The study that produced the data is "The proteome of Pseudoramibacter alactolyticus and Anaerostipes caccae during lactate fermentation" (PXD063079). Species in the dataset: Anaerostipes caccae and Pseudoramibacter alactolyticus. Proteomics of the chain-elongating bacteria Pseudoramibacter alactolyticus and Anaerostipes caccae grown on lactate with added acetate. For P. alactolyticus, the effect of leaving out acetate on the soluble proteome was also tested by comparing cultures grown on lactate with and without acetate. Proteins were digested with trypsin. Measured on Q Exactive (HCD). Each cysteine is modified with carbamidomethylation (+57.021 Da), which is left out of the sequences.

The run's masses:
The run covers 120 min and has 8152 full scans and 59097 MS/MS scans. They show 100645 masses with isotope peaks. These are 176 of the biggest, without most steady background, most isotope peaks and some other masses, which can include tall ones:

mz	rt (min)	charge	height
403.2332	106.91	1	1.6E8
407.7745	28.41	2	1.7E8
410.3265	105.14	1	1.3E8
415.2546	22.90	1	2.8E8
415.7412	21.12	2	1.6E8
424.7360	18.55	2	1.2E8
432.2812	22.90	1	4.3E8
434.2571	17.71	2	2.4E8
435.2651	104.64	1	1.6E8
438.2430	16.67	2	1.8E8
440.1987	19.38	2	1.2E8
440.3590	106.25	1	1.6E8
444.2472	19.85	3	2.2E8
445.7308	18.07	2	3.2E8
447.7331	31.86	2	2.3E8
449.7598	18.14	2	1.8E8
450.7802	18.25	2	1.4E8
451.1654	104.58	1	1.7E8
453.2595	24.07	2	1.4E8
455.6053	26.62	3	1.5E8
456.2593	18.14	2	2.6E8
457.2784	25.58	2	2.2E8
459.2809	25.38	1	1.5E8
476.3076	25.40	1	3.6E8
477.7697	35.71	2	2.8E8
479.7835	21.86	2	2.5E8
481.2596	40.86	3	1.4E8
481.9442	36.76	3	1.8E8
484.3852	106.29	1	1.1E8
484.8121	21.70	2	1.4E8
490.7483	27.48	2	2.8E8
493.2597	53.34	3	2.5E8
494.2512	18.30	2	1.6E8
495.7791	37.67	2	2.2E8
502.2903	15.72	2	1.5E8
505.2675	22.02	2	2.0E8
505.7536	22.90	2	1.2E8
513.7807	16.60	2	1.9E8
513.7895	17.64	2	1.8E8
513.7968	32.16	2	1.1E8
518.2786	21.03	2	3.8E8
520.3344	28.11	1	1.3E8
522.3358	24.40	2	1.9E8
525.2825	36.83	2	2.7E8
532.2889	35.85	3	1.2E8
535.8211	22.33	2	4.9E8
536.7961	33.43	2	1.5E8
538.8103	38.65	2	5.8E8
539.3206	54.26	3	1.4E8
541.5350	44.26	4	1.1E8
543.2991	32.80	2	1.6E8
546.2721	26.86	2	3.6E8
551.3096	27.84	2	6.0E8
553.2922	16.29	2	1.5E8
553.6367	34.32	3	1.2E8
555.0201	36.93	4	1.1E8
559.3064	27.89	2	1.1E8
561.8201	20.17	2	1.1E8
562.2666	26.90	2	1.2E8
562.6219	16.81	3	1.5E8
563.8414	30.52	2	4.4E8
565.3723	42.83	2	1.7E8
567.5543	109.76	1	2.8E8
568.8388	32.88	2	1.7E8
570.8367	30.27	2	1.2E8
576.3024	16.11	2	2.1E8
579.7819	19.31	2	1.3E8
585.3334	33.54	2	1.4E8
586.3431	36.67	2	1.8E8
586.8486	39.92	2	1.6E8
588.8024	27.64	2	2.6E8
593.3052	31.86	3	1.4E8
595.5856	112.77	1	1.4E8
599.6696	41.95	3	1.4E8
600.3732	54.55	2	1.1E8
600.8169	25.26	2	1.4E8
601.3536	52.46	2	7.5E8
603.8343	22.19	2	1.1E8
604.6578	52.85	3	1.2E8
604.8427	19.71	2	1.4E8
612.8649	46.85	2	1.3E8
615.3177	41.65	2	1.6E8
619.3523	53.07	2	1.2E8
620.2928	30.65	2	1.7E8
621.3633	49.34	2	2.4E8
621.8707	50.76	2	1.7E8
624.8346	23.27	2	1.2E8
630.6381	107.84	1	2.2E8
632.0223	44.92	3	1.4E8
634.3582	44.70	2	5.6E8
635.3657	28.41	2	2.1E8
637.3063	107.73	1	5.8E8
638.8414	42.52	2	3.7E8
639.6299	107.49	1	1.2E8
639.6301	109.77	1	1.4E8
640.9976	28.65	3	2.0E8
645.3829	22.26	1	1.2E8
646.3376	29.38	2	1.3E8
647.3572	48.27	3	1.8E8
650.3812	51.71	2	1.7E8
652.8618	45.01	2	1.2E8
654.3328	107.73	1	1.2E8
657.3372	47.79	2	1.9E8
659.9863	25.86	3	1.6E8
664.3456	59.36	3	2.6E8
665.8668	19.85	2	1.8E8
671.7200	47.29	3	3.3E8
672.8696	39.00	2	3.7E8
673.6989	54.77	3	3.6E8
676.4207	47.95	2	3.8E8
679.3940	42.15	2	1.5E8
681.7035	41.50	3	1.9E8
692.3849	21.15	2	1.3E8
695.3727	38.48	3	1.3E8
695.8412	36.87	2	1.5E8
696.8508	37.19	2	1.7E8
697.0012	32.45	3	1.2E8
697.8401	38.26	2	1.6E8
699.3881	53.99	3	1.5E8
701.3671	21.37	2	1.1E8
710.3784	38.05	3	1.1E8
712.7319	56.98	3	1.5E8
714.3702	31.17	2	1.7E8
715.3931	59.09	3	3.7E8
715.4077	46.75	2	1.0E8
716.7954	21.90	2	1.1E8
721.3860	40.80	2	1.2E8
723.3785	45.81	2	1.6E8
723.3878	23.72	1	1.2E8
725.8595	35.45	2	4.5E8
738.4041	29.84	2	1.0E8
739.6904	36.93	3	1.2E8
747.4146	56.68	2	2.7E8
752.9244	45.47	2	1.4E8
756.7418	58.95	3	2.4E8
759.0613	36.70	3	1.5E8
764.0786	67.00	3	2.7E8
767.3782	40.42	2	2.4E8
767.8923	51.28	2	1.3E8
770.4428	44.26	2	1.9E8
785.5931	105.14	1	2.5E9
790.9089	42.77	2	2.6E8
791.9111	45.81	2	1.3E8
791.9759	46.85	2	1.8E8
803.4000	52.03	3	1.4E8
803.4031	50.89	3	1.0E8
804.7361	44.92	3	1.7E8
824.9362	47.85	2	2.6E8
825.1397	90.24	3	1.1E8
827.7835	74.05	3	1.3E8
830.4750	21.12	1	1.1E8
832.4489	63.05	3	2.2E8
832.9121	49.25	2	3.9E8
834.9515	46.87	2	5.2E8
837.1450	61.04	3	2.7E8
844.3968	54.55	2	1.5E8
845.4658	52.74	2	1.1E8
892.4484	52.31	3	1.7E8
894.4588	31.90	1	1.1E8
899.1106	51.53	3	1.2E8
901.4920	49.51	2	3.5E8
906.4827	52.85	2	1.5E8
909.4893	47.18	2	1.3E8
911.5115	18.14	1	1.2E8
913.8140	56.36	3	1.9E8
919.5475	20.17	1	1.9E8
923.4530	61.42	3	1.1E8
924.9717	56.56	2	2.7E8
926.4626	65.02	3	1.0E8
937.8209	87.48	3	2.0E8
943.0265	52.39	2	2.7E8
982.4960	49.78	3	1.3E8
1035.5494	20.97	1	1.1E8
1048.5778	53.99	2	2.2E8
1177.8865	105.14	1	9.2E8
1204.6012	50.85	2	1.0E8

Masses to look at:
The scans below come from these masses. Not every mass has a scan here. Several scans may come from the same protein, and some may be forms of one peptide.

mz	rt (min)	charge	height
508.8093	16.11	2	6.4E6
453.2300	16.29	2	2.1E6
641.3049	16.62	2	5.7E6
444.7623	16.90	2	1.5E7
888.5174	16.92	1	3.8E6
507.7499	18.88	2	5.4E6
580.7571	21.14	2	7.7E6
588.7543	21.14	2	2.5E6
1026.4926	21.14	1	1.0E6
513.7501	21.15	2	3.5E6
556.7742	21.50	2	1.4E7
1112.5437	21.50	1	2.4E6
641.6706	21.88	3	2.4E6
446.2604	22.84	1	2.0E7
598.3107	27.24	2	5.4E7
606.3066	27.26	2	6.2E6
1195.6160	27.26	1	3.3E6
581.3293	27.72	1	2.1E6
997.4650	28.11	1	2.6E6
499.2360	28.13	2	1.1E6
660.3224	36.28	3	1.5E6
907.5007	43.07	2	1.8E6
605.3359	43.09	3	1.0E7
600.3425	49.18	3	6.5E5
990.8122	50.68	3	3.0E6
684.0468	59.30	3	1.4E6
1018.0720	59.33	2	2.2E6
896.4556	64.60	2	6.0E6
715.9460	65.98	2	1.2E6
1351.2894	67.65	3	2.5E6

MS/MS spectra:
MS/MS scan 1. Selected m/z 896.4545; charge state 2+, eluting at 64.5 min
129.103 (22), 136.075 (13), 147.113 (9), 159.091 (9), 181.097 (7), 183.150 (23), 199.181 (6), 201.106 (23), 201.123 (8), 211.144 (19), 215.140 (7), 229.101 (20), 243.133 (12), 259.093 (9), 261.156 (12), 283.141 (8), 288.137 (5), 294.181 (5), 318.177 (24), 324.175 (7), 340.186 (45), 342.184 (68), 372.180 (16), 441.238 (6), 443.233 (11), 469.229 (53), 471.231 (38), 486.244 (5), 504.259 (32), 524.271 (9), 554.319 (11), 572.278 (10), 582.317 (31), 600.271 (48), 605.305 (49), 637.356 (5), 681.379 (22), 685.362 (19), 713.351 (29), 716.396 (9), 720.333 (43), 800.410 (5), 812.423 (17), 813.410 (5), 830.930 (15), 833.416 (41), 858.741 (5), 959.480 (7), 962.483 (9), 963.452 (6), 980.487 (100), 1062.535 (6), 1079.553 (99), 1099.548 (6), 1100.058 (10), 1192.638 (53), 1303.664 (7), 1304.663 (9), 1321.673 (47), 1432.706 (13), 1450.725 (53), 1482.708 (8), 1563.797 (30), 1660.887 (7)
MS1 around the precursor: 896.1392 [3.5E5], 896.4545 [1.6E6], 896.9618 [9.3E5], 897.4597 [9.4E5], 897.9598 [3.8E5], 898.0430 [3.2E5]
Peak identities:
y1 +K	147.11
y2 +N	261.16
y3 +G	318.18
y4 +W	504.26
y5 +T	605.31
y6 +D	720.33
y7 +L	833.42
y8 +F	980.49
y9 +V	1079.55
y10 +I	1192.64
y11 +E	1321.67
y12 +E	1450.73
y13 +L	1563.80
y14²⁺ +P	830.93
b2 +MP	229.10
b3 +L	342.18
b4 +E	471.23
b5 +E	600.27
b6 +I	713.35
b7 +V	812.42
b8 +F	959.48
y1-H2O	129.10
y4-H2O	486.24
y8-H2O	962.48
y8-NH3	963.45
y9-NH3	1062.54
y11-H2O	1303.66
y11-NH3	1304.66
y12-H2O	1432.71
b3-H2O	324.18
a2	201.11
a4	443.23
a5	572.28
a6	685.36
PL-CO internal	183.15
PL internal	211.14
LE-CO internal	215.14
LE internal	243.13
EE internal	259.09
TW internal	288.14
PLE internal	340.19
LEE internal	372.18
PLEE internal	469.23
PLEEI internal	582.32
PLEEIV internal	681.38
immonium W	159.09
Call: MPLEEIVFLDTWGNK
Reliability: almost certain
Protein: Nitroreductase family protein (ANACAC_00988, B0MBG7, Anaerostipes caccae)

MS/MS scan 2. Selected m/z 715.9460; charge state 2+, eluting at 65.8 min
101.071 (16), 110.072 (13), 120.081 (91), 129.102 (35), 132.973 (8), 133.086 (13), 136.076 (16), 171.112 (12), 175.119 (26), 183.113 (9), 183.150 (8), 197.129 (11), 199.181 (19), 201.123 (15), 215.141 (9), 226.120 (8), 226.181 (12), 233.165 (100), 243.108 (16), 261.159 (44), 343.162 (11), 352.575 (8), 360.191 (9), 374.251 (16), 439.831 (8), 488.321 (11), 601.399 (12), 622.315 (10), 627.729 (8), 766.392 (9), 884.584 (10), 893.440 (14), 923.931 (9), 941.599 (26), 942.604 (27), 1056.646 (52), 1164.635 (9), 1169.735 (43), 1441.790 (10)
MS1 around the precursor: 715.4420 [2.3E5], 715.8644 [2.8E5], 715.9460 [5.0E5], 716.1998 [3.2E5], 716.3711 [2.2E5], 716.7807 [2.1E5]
Peak identities:
y1 +R	175.12
y4 +LTV	488.32
y5 +I	601.40
y8 +GLL	884.58
y9 +G	941.60
y10 +D	1056.65
y11 +I	1169.74
b2 +FI	261.16
a2	233.17
GL internal	171.11
TV-H2O internal	183.11
LT-H2O internal	197.13
TV internal	201.12
LT internal	215.14
IDGG internal	343.16
immonium F	120.08
y9 13C	942.60
Call: FIIDGGLLILTVR selected as M+1
Reliability: almost certain
Protein: Nitroreductase family protein (ANACAC_00988, B0MBG7, Anaerostipes caccae)

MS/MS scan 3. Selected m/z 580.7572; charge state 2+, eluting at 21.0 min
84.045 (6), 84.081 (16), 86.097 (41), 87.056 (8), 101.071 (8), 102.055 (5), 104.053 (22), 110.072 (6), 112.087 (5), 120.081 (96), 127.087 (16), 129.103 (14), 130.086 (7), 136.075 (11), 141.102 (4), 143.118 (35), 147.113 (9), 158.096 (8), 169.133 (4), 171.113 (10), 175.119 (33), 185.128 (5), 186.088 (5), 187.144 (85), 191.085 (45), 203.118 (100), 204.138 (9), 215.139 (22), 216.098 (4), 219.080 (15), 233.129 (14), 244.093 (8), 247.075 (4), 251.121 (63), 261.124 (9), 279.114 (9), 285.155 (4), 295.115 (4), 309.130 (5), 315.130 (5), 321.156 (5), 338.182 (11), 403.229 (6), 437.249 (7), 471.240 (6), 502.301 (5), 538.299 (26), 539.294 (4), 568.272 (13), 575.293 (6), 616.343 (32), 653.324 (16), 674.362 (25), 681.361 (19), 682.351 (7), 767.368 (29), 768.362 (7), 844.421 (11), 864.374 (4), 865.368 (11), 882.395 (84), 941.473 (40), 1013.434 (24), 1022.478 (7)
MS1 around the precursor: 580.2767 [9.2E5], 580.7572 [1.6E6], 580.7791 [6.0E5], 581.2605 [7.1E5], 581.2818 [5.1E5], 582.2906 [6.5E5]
Peak identities:
y1 +R	175.12
y2 +Y	338.18
y3 +V	437.25
y4 +T	538.30
y5 +D	653.32
y6 +N	767.37
y7 +D	882.40
y8 +M	1013.43
b2 +FM	279.11
y2-NH3	321.16
y7-NH3	865.37
a2	251.12
immonium N	87.06
immonium M	104.05
immonium R-NH3	112.09
immonium F	120.08
immonium Y	136.08
Call: FMDNDTVYR
Reliability: almost certain
Protein: Nitroreductase family protein (ANACAC_00988, B0MBG7, Anaerostipes caccae)

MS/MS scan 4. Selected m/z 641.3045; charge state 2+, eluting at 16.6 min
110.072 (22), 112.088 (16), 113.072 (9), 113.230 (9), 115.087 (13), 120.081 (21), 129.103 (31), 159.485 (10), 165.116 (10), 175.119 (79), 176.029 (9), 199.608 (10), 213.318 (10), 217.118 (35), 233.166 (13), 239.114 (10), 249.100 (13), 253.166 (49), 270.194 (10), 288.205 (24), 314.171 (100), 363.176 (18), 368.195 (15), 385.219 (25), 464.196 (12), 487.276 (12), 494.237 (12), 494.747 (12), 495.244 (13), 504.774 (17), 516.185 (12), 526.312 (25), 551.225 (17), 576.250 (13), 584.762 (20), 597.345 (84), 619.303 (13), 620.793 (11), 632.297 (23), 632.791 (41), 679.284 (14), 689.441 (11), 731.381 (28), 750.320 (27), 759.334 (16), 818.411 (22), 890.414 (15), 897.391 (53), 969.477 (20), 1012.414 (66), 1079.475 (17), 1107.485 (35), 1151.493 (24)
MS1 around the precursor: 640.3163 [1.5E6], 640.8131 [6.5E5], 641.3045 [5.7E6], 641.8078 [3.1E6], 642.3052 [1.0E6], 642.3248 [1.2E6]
Peak identities:
y1 +R	175.12
y3 +CE	464.20
y4 +S	551.23
y5 +Q	679.28
y6 +A	750.32
y7 +F	897.39
y8 +D	1012.41
y9²⁺ +R	584.76
b2 +IR	270.19
b3 +D	385.22
b6 +FAQ	731.38
b7 +S	818.41
b9 +CE	1107.49
y9-NH3	1151.49
y9-NH3²⁺	576.25
b2-NH3	253.17
b3-NH3	368.20
precursor-H2O²⁺	632.30
precursor-NH3²⁺	632.79
immonium R-NH3	112.09
immonium F	120.08
Call: IRDFAQSCER
Reliability: almost certain
Protein: Nitroreductase family protein (ANACAC_00988, B0MBG7, Anaerostipes caccae)

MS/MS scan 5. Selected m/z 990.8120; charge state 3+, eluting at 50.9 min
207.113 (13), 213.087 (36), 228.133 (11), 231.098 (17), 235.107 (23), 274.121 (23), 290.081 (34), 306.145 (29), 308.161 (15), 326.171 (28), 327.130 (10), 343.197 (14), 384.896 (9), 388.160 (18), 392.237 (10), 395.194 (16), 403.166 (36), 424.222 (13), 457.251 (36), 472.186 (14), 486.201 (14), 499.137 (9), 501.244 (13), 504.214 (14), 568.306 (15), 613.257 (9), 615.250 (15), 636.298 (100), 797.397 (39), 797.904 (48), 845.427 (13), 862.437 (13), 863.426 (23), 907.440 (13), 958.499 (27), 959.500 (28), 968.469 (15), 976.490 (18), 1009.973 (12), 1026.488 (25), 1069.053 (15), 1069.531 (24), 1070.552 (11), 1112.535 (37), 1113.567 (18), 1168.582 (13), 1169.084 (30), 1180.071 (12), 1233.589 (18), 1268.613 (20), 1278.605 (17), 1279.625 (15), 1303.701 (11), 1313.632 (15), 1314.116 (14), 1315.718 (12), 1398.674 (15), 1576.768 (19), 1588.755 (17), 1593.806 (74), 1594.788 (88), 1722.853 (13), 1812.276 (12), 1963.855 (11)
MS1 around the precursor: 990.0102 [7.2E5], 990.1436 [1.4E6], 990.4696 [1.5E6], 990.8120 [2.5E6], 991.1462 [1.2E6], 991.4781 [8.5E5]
Peak identities:
y3 +NYK	424.22
y5 +PD	636.30
y7 +NI	863.43
y8 +Y	1026.49
y10 +NK	1268.61
y13 +PVE	1593.81
y13²⁺	797.40
y14 +E	1722.85
y18²⁺	1112.54
y19²⁺ +I	1169.08
y20²⁺ +E	1233.59
y21²⁺ +C	1313.63
b2 +ET	231.10
b4 +LC	504.21
y7-H2O	845.43
y13-NH3	1576.77
b2-H2O	213.09
b3-H2O	326.17
b4-H2O	486.20
b5-H2O	615.25
NI internal	228.13
LC internal	274.12
CE internal	290.08
PDN internal	327.13
LCE internal	403.17
y13²⁺ 13C	797.90
Call: ETLCEISWN[+0.9840]LEPVENKYNIPDNYK selected as M+1
Reliability: more likely than not
Other candidates: ETLCEISWNLEPVENKYNIPDNYK selected as M+2 (less likely); ETLCEISWNLEPVEN[+0.9840]KYNIPDNYK selected as M+1 (less likely)
Protein: Nitroreductase family protein (ANACAC_00988, B0MBG7, Anaerostipes caccae)

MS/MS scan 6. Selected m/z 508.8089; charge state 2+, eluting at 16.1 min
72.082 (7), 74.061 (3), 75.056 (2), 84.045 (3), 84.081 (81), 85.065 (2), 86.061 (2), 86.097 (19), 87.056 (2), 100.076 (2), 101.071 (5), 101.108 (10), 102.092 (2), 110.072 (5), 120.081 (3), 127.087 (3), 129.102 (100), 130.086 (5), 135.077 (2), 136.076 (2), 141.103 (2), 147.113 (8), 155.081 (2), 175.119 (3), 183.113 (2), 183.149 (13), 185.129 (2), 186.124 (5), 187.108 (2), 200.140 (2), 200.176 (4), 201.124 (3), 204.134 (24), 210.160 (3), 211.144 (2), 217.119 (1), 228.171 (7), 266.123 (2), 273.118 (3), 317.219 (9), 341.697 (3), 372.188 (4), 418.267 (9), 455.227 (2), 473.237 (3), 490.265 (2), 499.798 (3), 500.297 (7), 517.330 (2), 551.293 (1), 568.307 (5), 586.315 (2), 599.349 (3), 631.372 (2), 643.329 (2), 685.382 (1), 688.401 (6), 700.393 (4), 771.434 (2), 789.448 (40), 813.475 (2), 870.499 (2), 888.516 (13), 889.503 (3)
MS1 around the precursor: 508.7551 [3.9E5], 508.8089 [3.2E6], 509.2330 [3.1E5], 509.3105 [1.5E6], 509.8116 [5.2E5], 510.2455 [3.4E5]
Peak identities:
y1 +K	147.11
y2 +G	204.13
y3 +L	317.22
y4 +T	418.27
y5 +V	517.33
y6 +N	631.37
y7 +G	688.40
y8 +T	789.45
y9 +V	888.52
b2 +KV	228.17
b6	599.35
b7 +T	700.39
b8 +L	813.48
b9 +G	870.50
y1-H2O	129.10
y1-NH3	130.09
y2-H2O	186.12
y2-NH3	187.11
y8-H2O	771.43
b2-H2O	210.16
b2-NH3	211.14
b7-H2O²⁺	341.70
a1	101.11
a2	200.18
precursor-H2O²⁺	499.80
precursor-NH3²⁺	500.30
VT-H2O internal	183.11
VT internal	201.12
TGN internal	273.12
VTGN internal	372.19
immonium V	72.08
immonium T	74.06
immonium K-NH3	84.08
immonium L/I	86.10
immonium N	87.06
Call: KVTGNVTLGK
Reliability: almost certain
Protein: Nitroreductase family protein (ANACAC_00988, B0MBG7, Anaerostipes caccae)

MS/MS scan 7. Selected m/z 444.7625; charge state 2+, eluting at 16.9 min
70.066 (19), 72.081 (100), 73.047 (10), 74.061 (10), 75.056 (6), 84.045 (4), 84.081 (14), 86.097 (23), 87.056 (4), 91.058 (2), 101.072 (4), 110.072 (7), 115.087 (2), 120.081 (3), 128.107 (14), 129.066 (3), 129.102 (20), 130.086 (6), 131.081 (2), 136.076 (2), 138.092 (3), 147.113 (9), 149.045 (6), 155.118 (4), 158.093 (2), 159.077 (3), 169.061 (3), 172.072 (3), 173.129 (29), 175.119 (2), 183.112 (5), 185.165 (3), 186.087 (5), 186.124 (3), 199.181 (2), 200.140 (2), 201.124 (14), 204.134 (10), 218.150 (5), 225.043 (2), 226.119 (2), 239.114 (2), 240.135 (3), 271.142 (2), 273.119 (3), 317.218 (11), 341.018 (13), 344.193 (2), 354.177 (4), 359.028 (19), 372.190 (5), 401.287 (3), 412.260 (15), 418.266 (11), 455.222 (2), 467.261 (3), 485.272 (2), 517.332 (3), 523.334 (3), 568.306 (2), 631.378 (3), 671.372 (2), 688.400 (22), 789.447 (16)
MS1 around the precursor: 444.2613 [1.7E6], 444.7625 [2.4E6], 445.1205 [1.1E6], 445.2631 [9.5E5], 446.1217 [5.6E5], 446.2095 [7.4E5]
Compared with scan 6, this peptide measures about 128.09 Da lighter. Shared peaks include that scan's y1, y2, y3, y4, y5, y6, y7 and y8.
Peak identities:
y1 +K	147.11
y2 +G	204.13
y3 +L	317.22
y4 +T	418.27
y5 +V	517.33
y6 +N	631.38
y7 +G	688.40
y8 +T	789.45
b2 +VT	201.12
b4 +GN	372.19
y1-H2O	129.10
y1-NH3	130.09
y2-H2O	186.12
y7-NH3	671.37
b2-H2O	183.11
b3-H2O	240.14
b4-H2O	354.18
a2	173.13
a4	344.19
TG-CO internal	131.08
TG internal	159.08
GN internal	172.07
GNV internal	271.14
TGN internal	273.12
immonium V	72.08
immonium T	74.06
immonium K-NH3	84.08
immonium L/I	86.10
immonium N	87.06
Call: VTGNVTLGK
Reliability: almost certain
Protein: Nitroreductase family protein (ANACAC_00988, B0MBG7, Anaerostipes caccae)

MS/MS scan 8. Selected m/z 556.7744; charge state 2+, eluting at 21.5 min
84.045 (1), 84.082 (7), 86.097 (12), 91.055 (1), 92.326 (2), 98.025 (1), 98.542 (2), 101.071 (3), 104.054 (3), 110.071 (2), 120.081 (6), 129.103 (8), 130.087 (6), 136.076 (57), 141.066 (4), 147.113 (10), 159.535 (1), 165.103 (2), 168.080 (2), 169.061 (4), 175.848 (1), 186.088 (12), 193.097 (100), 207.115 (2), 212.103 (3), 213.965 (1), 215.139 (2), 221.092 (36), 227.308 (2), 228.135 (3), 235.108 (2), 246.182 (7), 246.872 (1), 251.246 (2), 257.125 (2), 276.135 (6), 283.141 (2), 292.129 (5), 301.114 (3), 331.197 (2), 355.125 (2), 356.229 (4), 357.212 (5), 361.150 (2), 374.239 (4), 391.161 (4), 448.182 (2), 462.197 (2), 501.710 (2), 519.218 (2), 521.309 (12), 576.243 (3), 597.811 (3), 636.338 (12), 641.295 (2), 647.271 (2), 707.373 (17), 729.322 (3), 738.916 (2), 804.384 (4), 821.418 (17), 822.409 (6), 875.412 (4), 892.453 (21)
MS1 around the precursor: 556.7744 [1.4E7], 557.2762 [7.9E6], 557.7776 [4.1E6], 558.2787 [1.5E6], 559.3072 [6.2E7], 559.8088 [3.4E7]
Peak identities:
y1 +K	147.11
y2 +V	246.18
y3 +Q	374.24
y4 +F	521.31
y5 +D	636.34
y6 +A	707.37
y7 +N	821.42
y8 +A	892.45
b2 +GY	221.09
b3 +A	292.13
y1-H2O	129.10
y1-NH3	130.09
y3-H2O	356.23
y3-NH3	357.21
y7-NH3	804.38
a2	193.10
AN internal	186.09
YA-CO internal	207.12
QV internal	228.14
YA internal	235.11
ANA internal	257.13
FQ internal	276.14
NAD internal	301.11
DFQ internal	391.16
NADF internal	448.18
ADFQ internal	462.20
immonium Q-NH3	84.05
immonium K-NH3	84.08
immonium Q	101.07
immonium F	120.08
immonium Y	136.08
Call: GYANADFQVK
Reliability: almost certain
Protein: Nitroreductase family protein (ANACAC_00988, B0MBG7, Anaerostipes caccae)

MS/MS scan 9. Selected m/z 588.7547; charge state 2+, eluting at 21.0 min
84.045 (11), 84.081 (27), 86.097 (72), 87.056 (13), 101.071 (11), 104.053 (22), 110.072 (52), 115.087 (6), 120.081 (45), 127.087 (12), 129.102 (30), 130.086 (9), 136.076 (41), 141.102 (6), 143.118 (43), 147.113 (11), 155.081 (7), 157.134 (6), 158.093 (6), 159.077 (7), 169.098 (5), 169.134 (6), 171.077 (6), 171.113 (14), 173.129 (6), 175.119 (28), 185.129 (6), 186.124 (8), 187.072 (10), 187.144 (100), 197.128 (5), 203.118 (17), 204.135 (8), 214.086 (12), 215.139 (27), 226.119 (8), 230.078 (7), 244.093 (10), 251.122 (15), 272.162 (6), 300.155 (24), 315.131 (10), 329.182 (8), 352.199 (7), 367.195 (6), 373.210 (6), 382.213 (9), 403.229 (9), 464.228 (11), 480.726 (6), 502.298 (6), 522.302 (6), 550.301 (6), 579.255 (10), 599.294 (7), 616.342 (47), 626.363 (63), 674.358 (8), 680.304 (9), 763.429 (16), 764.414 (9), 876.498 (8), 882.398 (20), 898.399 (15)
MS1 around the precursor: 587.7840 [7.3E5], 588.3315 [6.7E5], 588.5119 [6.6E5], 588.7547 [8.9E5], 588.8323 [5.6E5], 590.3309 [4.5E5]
Peak identities:
y1 +R	175.12
y7	882.40
y1-NH3	158.09
immonium N	87.06
immonium M	104.05
immonium F	120.08
immonium Y	136.08
Call: FM[+15.9949]DNDTVYR
Reliability: highly likely
Protein: Nitroreductase family protein (ANACAC_00988, B0MBG7, Anaerostipes caccae)

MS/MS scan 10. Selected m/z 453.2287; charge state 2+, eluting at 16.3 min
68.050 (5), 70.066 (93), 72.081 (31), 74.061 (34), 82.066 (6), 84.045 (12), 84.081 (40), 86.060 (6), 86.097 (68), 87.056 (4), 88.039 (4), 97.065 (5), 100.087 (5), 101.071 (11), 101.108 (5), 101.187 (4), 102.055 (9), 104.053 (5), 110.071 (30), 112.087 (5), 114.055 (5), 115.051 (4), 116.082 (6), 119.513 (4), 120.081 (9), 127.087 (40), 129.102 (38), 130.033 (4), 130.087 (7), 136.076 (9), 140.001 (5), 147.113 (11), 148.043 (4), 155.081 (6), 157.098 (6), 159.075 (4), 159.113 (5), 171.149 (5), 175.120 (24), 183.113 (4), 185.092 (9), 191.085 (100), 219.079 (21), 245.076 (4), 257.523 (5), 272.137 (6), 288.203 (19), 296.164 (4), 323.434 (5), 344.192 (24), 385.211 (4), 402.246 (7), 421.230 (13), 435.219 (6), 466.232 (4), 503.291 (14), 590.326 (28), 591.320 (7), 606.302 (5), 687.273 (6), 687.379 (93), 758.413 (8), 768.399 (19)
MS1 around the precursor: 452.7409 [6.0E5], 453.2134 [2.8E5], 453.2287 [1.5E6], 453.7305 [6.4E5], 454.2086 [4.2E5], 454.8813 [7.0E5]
Peak identities:
y1 +R	175.12
y3 +LN	402.25
y4 +T	503.29
y5 +S	590.33
y6 +P	687.38
y6²⁺	344.19
y7 +A	758.41
b2 +M[+15.9949]A	219.08
y2-NH3	272.14
b2-CH4SO	155.08
a2	191.09
precursor-CH4SO²⁺	421.23
PS-CO internal	157.10
PS internal	185.09
immonium P	70.07
immonium T	74.06
immonium L/I	86.10
immonium N	87.06
immonium M	104.05
immonium R-NH3	112.09
Call: M[+15.9949]APSTLNR
Reliability: almost certain
Protein: Nitroreductase family protein (ANACAC_00988, B0MBG7, Anaerostipes caccae)

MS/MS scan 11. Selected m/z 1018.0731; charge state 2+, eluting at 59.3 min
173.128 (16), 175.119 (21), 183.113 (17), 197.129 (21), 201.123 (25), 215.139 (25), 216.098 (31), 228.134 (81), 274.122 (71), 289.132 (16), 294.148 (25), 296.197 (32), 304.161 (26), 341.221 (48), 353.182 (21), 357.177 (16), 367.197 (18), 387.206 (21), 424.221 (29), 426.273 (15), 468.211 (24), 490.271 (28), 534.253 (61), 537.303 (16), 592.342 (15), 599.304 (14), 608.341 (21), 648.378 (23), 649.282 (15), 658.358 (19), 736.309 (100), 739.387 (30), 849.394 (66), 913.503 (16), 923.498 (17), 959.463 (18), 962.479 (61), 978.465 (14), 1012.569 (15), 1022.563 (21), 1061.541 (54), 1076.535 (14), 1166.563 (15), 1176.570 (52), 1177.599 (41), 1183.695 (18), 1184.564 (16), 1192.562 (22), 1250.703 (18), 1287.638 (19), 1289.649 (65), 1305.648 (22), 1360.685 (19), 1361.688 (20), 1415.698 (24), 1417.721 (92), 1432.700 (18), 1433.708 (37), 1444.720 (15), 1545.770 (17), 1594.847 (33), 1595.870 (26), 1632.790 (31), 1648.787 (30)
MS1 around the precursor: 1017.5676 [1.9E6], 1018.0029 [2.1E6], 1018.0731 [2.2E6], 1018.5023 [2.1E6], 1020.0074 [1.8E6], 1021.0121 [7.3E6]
Peak identities:
y3 +YGK	367.20
y4 +G	424.22
y5 +L	537.30
y6 +A	608.34
y7 +M	739.39
y9 +AI	923.50
y10 +V	1022.56
y12 +EV	1250.70
y15 +TDK	1594.85
b2 +LN	228.13
b3 +I	341.22
b8	913.50
b9 +V	1012.57
b12²⁺ +VAI	648.38
AIMA internal	387.21
Call: LNIVTDKEVVAIMALGYGK selected as M+1
Reliability: almost certain
Protein: Nitroreductase family protein (ANACAC_00988, B0MBG7, Anaerostipes caccae)

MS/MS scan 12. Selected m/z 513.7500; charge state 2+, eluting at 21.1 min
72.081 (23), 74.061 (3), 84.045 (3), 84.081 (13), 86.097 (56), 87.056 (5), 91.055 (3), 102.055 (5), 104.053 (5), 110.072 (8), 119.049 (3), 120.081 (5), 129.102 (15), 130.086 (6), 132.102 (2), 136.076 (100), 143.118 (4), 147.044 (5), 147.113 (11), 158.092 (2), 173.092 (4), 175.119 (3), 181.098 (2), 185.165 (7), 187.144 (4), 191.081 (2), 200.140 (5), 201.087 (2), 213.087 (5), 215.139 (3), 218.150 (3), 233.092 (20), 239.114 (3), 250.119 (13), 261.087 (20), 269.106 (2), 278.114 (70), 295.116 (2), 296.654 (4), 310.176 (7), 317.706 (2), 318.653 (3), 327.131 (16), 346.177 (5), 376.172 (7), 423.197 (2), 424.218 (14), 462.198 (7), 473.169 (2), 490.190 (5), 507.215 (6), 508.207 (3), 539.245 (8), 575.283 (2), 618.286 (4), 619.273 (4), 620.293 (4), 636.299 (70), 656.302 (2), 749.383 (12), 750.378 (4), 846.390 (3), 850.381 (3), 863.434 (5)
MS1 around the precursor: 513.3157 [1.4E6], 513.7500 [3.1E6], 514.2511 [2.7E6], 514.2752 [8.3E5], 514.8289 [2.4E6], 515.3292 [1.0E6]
Peak identities:
y1 +K	147.11
y2 +Y	310.18
y3 +N	424.22
y4 +D	539.25
y5 +P	636.30
y5²⁺	318.65
y6 +I	749.38
y7 +N	863.43
b2 +YN	278.11
y1-H2O	129.10
y1-NH3	130.09
y5-H2O	618.29
y5-NH3	619.27
b2-NH3	261.09
a2	250.12
PD internal	213.09
PDN internal	327.13
PDNY internal	490.19
immonium K-NH3	84.08
immonium L/I	86.10
immonium N	87.06
immonium Y	136.08
Call: YNIPDNYK
Reliability: almost certain
Protein: Nitroreductase family protein (ANACAC_00988, B0MBG7, Anaerostipes caccae)

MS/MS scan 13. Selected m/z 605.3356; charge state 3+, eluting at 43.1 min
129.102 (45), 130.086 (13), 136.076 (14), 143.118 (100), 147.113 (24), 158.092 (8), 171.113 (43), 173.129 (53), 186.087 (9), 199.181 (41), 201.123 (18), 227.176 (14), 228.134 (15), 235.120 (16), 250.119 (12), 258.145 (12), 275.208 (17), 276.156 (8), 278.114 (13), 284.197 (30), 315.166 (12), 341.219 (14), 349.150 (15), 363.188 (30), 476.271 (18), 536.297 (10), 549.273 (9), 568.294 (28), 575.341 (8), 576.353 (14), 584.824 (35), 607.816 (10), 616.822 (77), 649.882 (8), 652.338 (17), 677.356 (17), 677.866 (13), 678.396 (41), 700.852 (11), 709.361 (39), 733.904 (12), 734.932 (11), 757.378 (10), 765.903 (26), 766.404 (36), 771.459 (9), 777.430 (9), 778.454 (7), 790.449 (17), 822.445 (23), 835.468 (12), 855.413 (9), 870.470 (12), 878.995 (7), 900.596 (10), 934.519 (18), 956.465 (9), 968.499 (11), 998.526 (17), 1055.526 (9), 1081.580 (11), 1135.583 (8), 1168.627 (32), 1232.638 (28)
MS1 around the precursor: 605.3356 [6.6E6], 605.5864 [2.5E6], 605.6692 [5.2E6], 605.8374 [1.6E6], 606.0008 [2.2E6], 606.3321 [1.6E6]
Peak identities:
y1 +K	147.11
y2 +E	276.16
y3 +S	363.19
y4 +L	476.27
y5 +V	575.34
y7 +M[+15.9949]I	835.47
y8 +Y	998.53
y9 +H	1135.58
y9²⁺	568.29
y10 +P	1232.64
y10²⁺	616.82
y11²⁺ +A	652.34
y12²⁺ +N	709.36
y13²⁺ +I	765.90
y14²⁺ +L	822.45
y15²⁺ +I	879.00
b2 +GI	171.11
b3 +L	284.20
y1-H2O	129.10
y1-NH3	130.09
y2-H2O	258.15
y7-CH4SO	771.46
y8-CH4SO	934.52
y9-CH4SO²⁺	536.30
y10-CH4SO²⁺	584.82
y10-H2O²⁺	607.82
y12-NH3²⁺	700.85
y13-CH4SO²⁺	733.90
y14-CH4SO²⁺	790.45
y15-NH3²⁺	870.47
a2	143.12
NA-CO internal	158.09
LS-CO internal	173.13
NA internal	186.09
IL-CO internal	199.18
LS internal	201.12
IL internal	227.18
IN internal	228.13
PH internal	235.12
LIN internal	341.22
immonium Y	136.08
y13²⁺ 13C	766.40
Call: GILINAPHYM[+15.9949]IVLSEK
Reliability: almost certain
Protein: Nitroreductase family protein (ANACAC_00988, B0MBG7, Anaerostipes caccae)

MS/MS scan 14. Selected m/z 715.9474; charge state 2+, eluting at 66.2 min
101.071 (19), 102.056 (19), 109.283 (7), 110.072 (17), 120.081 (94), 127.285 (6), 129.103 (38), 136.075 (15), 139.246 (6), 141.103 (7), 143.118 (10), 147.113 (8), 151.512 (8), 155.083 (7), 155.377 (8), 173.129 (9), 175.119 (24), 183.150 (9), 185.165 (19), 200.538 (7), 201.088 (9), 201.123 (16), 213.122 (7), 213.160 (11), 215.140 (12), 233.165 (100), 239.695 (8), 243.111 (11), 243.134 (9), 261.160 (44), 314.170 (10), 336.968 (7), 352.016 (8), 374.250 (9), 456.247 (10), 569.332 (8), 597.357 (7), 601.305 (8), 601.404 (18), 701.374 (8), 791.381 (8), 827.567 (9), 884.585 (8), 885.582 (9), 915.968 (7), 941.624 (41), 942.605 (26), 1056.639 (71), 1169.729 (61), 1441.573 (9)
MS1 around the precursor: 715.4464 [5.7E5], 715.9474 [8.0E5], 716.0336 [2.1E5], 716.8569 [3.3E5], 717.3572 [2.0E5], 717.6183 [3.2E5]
Peak identities:
y1 +R	175.12
y5	601.40
y7 +LL	827.57
y8 +G	884.59
y9 +G	941.62
y10 +D	1056.64
y11 +I	1169.73
b2 +FI	261.16
b3 +I	374.25
a2	233.17
TV-CO internal	173.13
TV internal	201.12
LT internal	215.14
immonium F	120.08
y8 13C	885.58
Call: FIIDGGLLILTVR selected as M+1
Reliability: almost certain
Protein: Nitroreductase family protein (ANACAC_00988, B0MBG7, Anaerostipes caccae)

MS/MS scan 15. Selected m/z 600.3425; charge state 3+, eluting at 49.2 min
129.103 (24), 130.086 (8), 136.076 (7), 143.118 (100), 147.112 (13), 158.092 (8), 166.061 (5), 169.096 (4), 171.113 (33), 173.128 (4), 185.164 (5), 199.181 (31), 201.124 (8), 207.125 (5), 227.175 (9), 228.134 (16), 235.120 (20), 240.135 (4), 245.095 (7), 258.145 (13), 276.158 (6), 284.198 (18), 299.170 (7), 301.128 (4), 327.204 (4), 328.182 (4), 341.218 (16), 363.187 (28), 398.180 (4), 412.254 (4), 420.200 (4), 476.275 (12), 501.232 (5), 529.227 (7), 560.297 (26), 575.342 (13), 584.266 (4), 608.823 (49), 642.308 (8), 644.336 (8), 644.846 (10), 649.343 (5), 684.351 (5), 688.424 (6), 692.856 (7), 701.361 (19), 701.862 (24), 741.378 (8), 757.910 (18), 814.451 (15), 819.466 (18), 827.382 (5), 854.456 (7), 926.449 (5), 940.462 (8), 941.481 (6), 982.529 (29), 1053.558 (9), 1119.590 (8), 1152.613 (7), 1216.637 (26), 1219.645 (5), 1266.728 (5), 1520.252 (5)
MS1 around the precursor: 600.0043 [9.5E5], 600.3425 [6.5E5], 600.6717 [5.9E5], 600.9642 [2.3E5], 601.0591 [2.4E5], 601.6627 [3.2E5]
Peak identities:
y1 +K	147.11
y2 +E	276.16
y3 +S	363.19
y4 +L	476.28
y5 +V	575.34
y6 +I	688.42
y7 +M	819.47
y8 +Y	982.53
y9 +H	1119.59
y9²⁺	560.30
y10 +P	1216.64
y10²⁺	608.82
y11²⁺ +A	644.34
y12²⁺ +N	701.36
y13²⁺ +I	757.91
y14²⁺ +L	814.45
b2 +GI	171.11
b3 +L	284.20
y1-H2O	129.10
y1-NH3	130.09
y2-H2O	258.15
y12-NH3²⁺	692.86
a2	143.12
AP internal	169.10
LS-CO internal	173.13
IL-CO internal	199.18
LS internal	201.12
PH-CO internal	207.13
IL internal	227.18
IN internal	228.13
PH internal	235.12
INA internal	299.17
HY internal	301.13
LIN internal	341.22
PHY internal	398.18
LINA internal	412.25
NAPH internal	420.20
PHYMI internal	642.31
PHYMIV internal	741.38
immonium Y	136.08
y12²⁺ 13C	701.86
Call: GILINAPHYMIVLSEK selected as M+1
Reliability: highly likely
Protein: Nitroreductase family protein (ANACAC_00988, B0MBG7, Anaerostipes caccae)

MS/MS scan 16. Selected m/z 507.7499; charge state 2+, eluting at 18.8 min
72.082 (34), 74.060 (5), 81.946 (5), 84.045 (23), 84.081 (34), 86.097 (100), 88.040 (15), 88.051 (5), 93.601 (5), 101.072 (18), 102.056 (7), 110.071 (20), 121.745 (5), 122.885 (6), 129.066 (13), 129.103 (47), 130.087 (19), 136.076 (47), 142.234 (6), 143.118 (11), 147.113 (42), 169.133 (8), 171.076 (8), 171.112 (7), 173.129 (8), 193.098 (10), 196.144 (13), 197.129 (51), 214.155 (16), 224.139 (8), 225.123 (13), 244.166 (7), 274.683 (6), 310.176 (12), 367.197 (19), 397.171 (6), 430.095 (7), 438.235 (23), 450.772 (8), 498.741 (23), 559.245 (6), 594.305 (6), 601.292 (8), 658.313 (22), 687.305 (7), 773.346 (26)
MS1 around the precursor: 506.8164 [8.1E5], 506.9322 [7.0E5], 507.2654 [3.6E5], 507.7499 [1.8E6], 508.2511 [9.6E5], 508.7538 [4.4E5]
Peak identities:
y1 +K	147.11
y2 +Y	310.18
y3 +G	367.20
y4 +A	438.24
y5 +Y	601.29
y6 +G	658.31
y7 +D	773.35
y1-H2O	129.10
y1-NH3	130.09
b2-H2O	224.14
b2-NH3	225.12
b4-NH3	397.17
b5-H2O	559.25
b7-H2O	687.31
a1	101.07
a2	214.16
precursor-H2O²⁺	498.74
AG internal	129.07
immonium Q-NH3	84.05
immonium K-NH3	84.08
immonium L/I	86.10
immonium D	88.04
immonium Y	136.08
Call: QLDGYAGYK
Reliability: almost certain
Protein: Nitroreductase family protein (ANACAC_00988, B0MBG7, Anaerostipes caccae)

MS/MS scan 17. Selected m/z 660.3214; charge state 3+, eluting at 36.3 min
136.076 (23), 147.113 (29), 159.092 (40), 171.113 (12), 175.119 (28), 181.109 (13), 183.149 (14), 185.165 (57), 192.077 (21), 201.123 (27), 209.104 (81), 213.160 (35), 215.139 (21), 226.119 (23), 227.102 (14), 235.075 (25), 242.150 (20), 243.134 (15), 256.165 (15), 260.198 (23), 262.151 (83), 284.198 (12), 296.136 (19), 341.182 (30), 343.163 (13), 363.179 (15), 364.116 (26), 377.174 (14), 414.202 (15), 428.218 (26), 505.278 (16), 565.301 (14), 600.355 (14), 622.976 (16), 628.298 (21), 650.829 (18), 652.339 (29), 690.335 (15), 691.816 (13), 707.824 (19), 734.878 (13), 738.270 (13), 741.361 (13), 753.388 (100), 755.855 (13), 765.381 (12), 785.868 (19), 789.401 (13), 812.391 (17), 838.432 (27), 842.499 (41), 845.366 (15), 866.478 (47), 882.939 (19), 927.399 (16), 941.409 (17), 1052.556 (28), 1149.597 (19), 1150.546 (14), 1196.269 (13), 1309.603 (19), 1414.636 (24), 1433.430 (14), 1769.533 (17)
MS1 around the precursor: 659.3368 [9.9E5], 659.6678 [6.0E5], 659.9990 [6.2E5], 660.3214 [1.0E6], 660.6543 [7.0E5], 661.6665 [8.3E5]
Peak identities:
y1 +R	175.12
y2 +S	262.15
y3 +D	377.17
y4 +K	505.28
y5 +F	652.34
y6 +T	753.39
y7 +I	866.48
y8 +W	1052.56
y11 +DSC	1414.64
y11²⁺	707.82
y13²⁺ +GV	785.87
b2 +AH	209.10
b3 +S	296.14
b6 +LGV	565.30
b9 +DSC	927.40
b12-H2O	1309.60
a2	181.11
LG internal	171.11
SL internal	201.12
IT internal	215.14
immonium W	159.09
Call: AHSLGVDSCWITFKDSR
Reliability: almost certain
Protein: Nitroreductase family protein (ANACAC_00988, B0MBG7, Anaerostipes caccae)

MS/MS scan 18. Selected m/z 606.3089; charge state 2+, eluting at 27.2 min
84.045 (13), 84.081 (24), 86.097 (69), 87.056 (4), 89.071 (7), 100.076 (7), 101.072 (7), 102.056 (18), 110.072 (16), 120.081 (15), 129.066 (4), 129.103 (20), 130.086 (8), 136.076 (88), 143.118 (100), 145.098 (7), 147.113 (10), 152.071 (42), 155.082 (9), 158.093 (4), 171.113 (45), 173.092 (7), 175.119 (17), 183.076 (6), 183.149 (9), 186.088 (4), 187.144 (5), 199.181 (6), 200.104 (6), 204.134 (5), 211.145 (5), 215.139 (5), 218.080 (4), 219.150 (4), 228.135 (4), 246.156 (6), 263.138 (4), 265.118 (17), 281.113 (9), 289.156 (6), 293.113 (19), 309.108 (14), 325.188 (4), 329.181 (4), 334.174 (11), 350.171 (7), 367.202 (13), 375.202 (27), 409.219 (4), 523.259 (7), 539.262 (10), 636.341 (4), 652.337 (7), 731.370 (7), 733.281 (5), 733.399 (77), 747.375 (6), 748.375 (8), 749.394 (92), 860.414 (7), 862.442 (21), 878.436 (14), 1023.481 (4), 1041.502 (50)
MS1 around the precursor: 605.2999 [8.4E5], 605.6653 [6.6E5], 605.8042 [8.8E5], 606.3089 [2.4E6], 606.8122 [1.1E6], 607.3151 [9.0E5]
Peak identities:
y1 +R	175.12
y2 +A	246.16
y3 +Y	409.22
y4 +N	523.26
y5 +L	636.34
y6 +P[+15.9949]	749.39
y6²⁺	375.20
y7 +E	878.44
y8 +Y	1041.50
b2 +AV	171.11
b3 +Y	334.17
y1-NH3	158.09
y7-H2O	860.41
y8-H2O	1023.48
a2	143.12
LN internal	228.14
VY internal	263.14
YE-CO internal	265.12
YE internal	293.11
immonium E-H2O	84.05
immonium L/I	86.10
immonium N	87.06
immonium E	102.06
immonium Y	136.08
Call: AVYEP[+15.9949]LNYAR
Reliability: more likely than not
Protein: Nitroreductase family protein (ANACAC_00988, B0MBG7, Anaerostipes caccae), if the peptide is right

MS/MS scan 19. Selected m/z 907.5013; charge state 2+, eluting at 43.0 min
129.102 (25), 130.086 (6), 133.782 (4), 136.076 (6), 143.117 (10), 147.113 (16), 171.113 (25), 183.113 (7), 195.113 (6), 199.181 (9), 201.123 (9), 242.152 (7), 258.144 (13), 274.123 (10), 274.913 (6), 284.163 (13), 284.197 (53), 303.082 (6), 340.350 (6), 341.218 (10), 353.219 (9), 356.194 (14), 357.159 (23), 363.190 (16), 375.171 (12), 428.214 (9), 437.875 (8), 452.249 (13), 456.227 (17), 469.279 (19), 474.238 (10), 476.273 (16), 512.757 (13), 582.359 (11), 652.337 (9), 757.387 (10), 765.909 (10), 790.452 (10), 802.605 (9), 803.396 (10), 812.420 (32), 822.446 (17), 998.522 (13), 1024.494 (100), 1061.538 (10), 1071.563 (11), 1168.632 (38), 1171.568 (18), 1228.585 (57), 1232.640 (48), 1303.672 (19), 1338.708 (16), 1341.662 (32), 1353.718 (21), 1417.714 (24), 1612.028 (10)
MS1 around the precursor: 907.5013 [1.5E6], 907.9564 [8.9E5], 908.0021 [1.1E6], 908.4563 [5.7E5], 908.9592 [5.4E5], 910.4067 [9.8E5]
Same neutral mass as scan 13, at another charge and at about the same time. Recurring here: that scan's y1, y3, y4, y8, y10, y11²⁺, y13²⁺ and y14²⁺.
Peak identities:
y1 +K	147.11
y3 +SE	363.19
y4 +L	476.27
y8	998.52
y10 +PH	1232.64
y11 +A	1303.67
y11²⁺	652.34
y12 +N	1417.71
y13²⁺ +I	765.91
y14²⁺ +L	822.45
b2 +GI	171.11
b3 +L	284.20
b6 +INA	582.36
b12	1338.71
y1-H2O	129.10
y1-NH3	130.09
y2-H2O	258.14
y10-CH4SO	1168.63
y12-CH4SO	1353.72
y13-NH3²⁺	757.39
a2	143.12
LIN internal	341.22
immonium Y	136.08
Call: GILINAPHYM[+15.9949]IVLSEK
Reliability: almost certain
Protein: Nitroreductase family protein (ANACAC_00988, B0MBG7, Anaerostipes caccae)

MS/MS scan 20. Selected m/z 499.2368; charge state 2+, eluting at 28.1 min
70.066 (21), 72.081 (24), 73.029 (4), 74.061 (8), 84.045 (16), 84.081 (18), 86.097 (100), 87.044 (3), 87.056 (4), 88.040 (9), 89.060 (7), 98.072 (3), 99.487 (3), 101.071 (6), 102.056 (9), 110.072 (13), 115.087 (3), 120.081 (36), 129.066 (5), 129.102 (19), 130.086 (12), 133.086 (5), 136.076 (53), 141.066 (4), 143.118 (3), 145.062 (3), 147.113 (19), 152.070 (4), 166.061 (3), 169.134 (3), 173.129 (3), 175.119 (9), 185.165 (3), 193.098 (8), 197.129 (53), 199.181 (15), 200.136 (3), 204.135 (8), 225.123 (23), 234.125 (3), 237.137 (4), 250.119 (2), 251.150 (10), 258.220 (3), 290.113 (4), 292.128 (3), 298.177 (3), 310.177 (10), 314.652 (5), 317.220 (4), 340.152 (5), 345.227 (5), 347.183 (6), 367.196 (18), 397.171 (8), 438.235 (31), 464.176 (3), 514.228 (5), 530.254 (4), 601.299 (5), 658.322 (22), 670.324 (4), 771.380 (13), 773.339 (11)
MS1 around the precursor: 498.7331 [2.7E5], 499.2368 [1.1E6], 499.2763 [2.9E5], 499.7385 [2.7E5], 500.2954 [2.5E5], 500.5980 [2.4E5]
Relative to scan 16, this peptide measures about 17.03 Da lighter. The peaks in common include scan 16's y1, y2, y3, y4, y5, y6 and y7.
Peak identities:
y1 +K	147.11
y2 +Y	310.18
y3 +G	367.20
y4 +A	438.24
y5 +Y	601.30
y6 +G	658.32
y7 +D	773.34
b2 +[-17.0265]-QL	225.12
b3 +D	340.15
b4 +G	397.17
y1-H2O	129.10
y1-NH3	130.09
a1	84.05
a2	197.13
AG internal	129.07
GYA internal	292.13
immonium K-NH3	84.08
immonium L/I	86.10
immonium D	88.04
immonium Q	101.07
immonium Y	136.08
Call: [-17.0265]-QLDGYAGYK
Reliability: almost certain
Protein: Nitroreductase family protein (ANACAC_00988, B0MBG7, Anaerostipes caccae)

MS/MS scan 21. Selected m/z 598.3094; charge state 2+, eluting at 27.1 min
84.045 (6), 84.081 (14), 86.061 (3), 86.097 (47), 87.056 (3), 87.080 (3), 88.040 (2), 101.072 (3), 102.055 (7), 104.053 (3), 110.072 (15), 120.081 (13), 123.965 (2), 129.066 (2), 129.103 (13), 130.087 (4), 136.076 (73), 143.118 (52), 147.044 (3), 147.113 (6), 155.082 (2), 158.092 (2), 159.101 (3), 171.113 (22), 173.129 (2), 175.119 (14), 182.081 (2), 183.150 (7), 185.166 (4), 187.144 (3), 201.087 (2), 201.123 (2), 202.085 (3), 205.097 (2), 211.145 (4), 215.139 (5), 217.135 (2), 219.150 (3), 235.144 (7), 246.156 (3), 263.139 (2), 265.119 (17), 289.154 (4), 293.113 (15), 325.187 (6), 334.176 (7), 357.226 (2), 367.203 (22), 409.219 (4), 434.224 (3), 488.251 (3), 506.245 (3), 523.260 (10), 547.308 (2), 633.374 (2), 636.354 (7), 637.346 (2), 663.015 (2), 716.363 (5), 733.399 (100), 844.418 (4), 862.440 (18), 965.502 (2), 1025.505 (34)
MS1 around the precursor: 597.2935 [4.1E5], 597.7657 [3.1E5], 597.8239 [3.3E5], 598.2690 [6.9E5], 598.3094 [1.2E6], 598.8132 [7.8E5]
Peak identities:
y1 +R	175.12
y2 +A	246.16
y3 +Y	409.22
y4 +N	523.26
y6 +PL	733.40
y6²⁺	367.20
y7 +E	862.44
y8 +Y	1025.51
b2 +AV	171.11
b3 +Y	334.18
y1-NH3	158.09
a2	143.12
PL-CO internal	183.15
PL internal	211.15
VY-CO internal	235.14
VY internal	263.14
YE-CO internal	265.12
YE internal	293.11
PLN internal	325.19
PLNY internal	488.25
immonium E-H2O	84.05
immonium L/I	86.10
immonium N	87.06
immonium E	102.06
immonium Y	136.08
Call: AVYEPLNYAR
Reliability: almost certain
Protein: Nitroreductase family protein (ANACAC_00988, B0MBG7, Anaerostipes caccae)

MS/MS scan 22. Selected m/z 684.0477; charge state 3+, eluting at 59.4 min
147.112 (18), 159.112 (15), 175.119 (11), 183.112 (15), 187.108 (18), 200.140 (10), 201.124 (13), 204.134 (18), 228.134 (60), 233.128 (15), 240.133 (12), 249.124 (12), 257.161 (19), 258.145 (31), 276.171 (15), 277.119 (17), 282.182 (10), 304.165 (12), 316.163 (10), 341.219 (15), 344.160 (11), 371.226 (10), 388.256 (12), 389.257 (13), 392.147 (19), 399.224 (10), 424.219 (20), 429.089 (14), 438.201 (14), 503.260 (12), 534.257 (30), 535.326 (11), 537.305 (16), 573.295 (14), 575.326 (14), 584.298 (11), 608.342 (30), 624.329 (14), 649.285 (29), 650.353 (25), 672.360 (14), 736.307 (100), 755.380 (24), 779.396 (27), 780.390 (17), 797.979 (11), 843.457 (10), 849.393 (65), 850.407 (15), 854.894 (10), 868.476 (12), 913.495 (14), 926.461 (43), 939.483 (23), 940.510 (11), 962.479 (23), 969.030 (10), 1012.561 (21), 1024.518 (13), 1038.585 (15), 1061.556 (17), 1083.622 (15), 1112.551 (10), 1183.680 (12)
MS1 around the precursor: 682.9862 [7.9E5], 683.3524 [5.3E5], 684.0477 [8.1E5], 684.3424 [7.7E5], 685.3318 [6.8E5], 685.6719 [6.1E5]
Peak identities:
y1 +K	147.11
y2 +G	204.13
y4 +GY	424.22
y5 +L	537.31
y6 +A	608.34
y7 +M[+15.9949]	755.38
y8 +I	868.48
y9 +A	939.48
y10 +V	1038.59
y18²⁺	969.03
b2 +LN	228.13
b3 +I	341.22
b8	913.50
b9 +V	1012.56
y2-NH3	187.11
a2	200.14
EVVA internal	399.22
Call: LNIVTDKEVVAIM[+15.9949]ALGYGK
Reliability: almost certain
Protein: Nitroreductase family protein (ANACAC_00988, B0MBG7, Anaerostipes caccae)

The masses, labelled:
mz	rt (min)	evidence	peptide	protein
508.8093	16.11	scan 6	KVTGNVTLGK	Nitroreductase family protein (B0MBG7)
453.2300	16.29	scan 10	M[+15.9949]APSTLNR	Nitroreductase family protein (B0MBG7)
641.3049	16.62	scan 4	IRDFAQSCER	Nitroreductase family protein (B0MBG7)
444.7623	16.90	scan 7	VTGNVTLGK	Nitroreductase family protein (B0MBG7)
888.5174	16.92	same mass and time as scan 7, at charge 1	VTGNVTLGK	Nitroreductase family protein (B0MBG7)
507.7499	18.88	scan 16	QLDGYAGYK	Nitroreductase family protein (B0MBG7)
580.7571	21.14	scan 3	FMDNDTVYR	Nitroreductase family protein (B0MBG7)
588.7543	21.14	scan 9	FM[+15.9949]DNDTVYR	Nitroreductase family protein (B0MBG7)
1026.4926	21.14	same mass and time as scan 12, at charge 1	YNIPDNYK	Nitroreductase family protein (B0MBG7)
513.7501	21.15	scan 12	YNIPDNYK	Nitroreductase family protein (B0MBG7)
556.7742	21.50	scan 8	GYANADFQVK	Nitroreductase family protein (B0MBG7)
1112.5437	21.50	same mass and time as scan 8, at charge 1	GYANADFQVK	Nitroreductase family protein (B0MBG7)
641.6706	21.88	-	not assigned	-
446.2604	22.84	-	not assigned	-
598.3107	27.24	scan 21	AVYEPLNYAR	Nitroreductase family protein (B0MBG7)
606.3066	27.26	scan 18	AVYEP[+15.9949]LNYAR (uncertain)	Nitroreductase family protein (B0MBG7), if the peptide is right
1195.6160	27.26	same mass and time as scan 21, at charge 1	AVYEPLNYAR	Nitroreductase family protein (B0MBG7)
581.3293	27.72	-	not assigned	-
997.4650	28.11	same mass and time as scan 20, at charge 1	[-17.0265]-QLDGYAGYK	Nitroreductase family protein (B0MBG7)
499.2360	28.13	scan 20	[-17.0265]-QLDGYAGYK	Nitroreductase family protein (B0MBG7)
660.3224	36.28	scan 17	AHSLGVDSCWITFKDSR	Nitroreductase family protein (B0MBG7)
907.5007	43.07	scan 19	GILINAPHYM[+15.9949]IVLSEK	Nitroreductase family protein (B0MBG7)
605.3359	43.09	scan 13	GILINAPHYM[+15.9949]IVLSEK	Nitroreductase family protein (B0MBG7)
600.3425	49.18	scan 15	GILINAPHYMIVLSEK selected as M+1	Nitroreductase family protein (B0MBG7)
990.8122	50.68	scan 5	ETLCEISWN[+0.9840]LEPVENKYNIPDNYK selected as M+1 (uncertain)	Nitroreductase family protein (B0MBG7)
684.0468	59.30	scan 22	LNIVTDKEVVAIM[+15.9949]ALGYGK	Nitroreductase family protein (B0MBG7)
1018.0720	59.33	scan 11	LNIVTDKEVVAIMALGYGK selected as M+1	Nitroreductase family protein (B0MBG7)
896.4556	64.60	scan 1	MPLEEIVFLDTWGNK	Nitroreductase family protein (B0MBG7)
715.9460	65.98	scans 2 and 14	FIIDGGLLILTVR selected as M+1	Nitroreductase family protein (B0MBG7)
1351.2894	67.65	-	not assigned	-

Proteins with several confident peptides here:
- Scans 1, 2, 3, 4, 5, 6, 7, 8, 9, 10, 11, 12, 13, 14, 15, 16, 17, 19, 20, 21 and 22: 15 peptides of Nitroreductase family protein (ANACAC_00988, B0MBG7, Anaerostipes caccae). These scans cover residues 31-40, 51-84, 103-119, 125-143, 148-167, 175-189, 199-216, 221-233 and 260-283 of its 290 residues. Scan 18 may belong here too.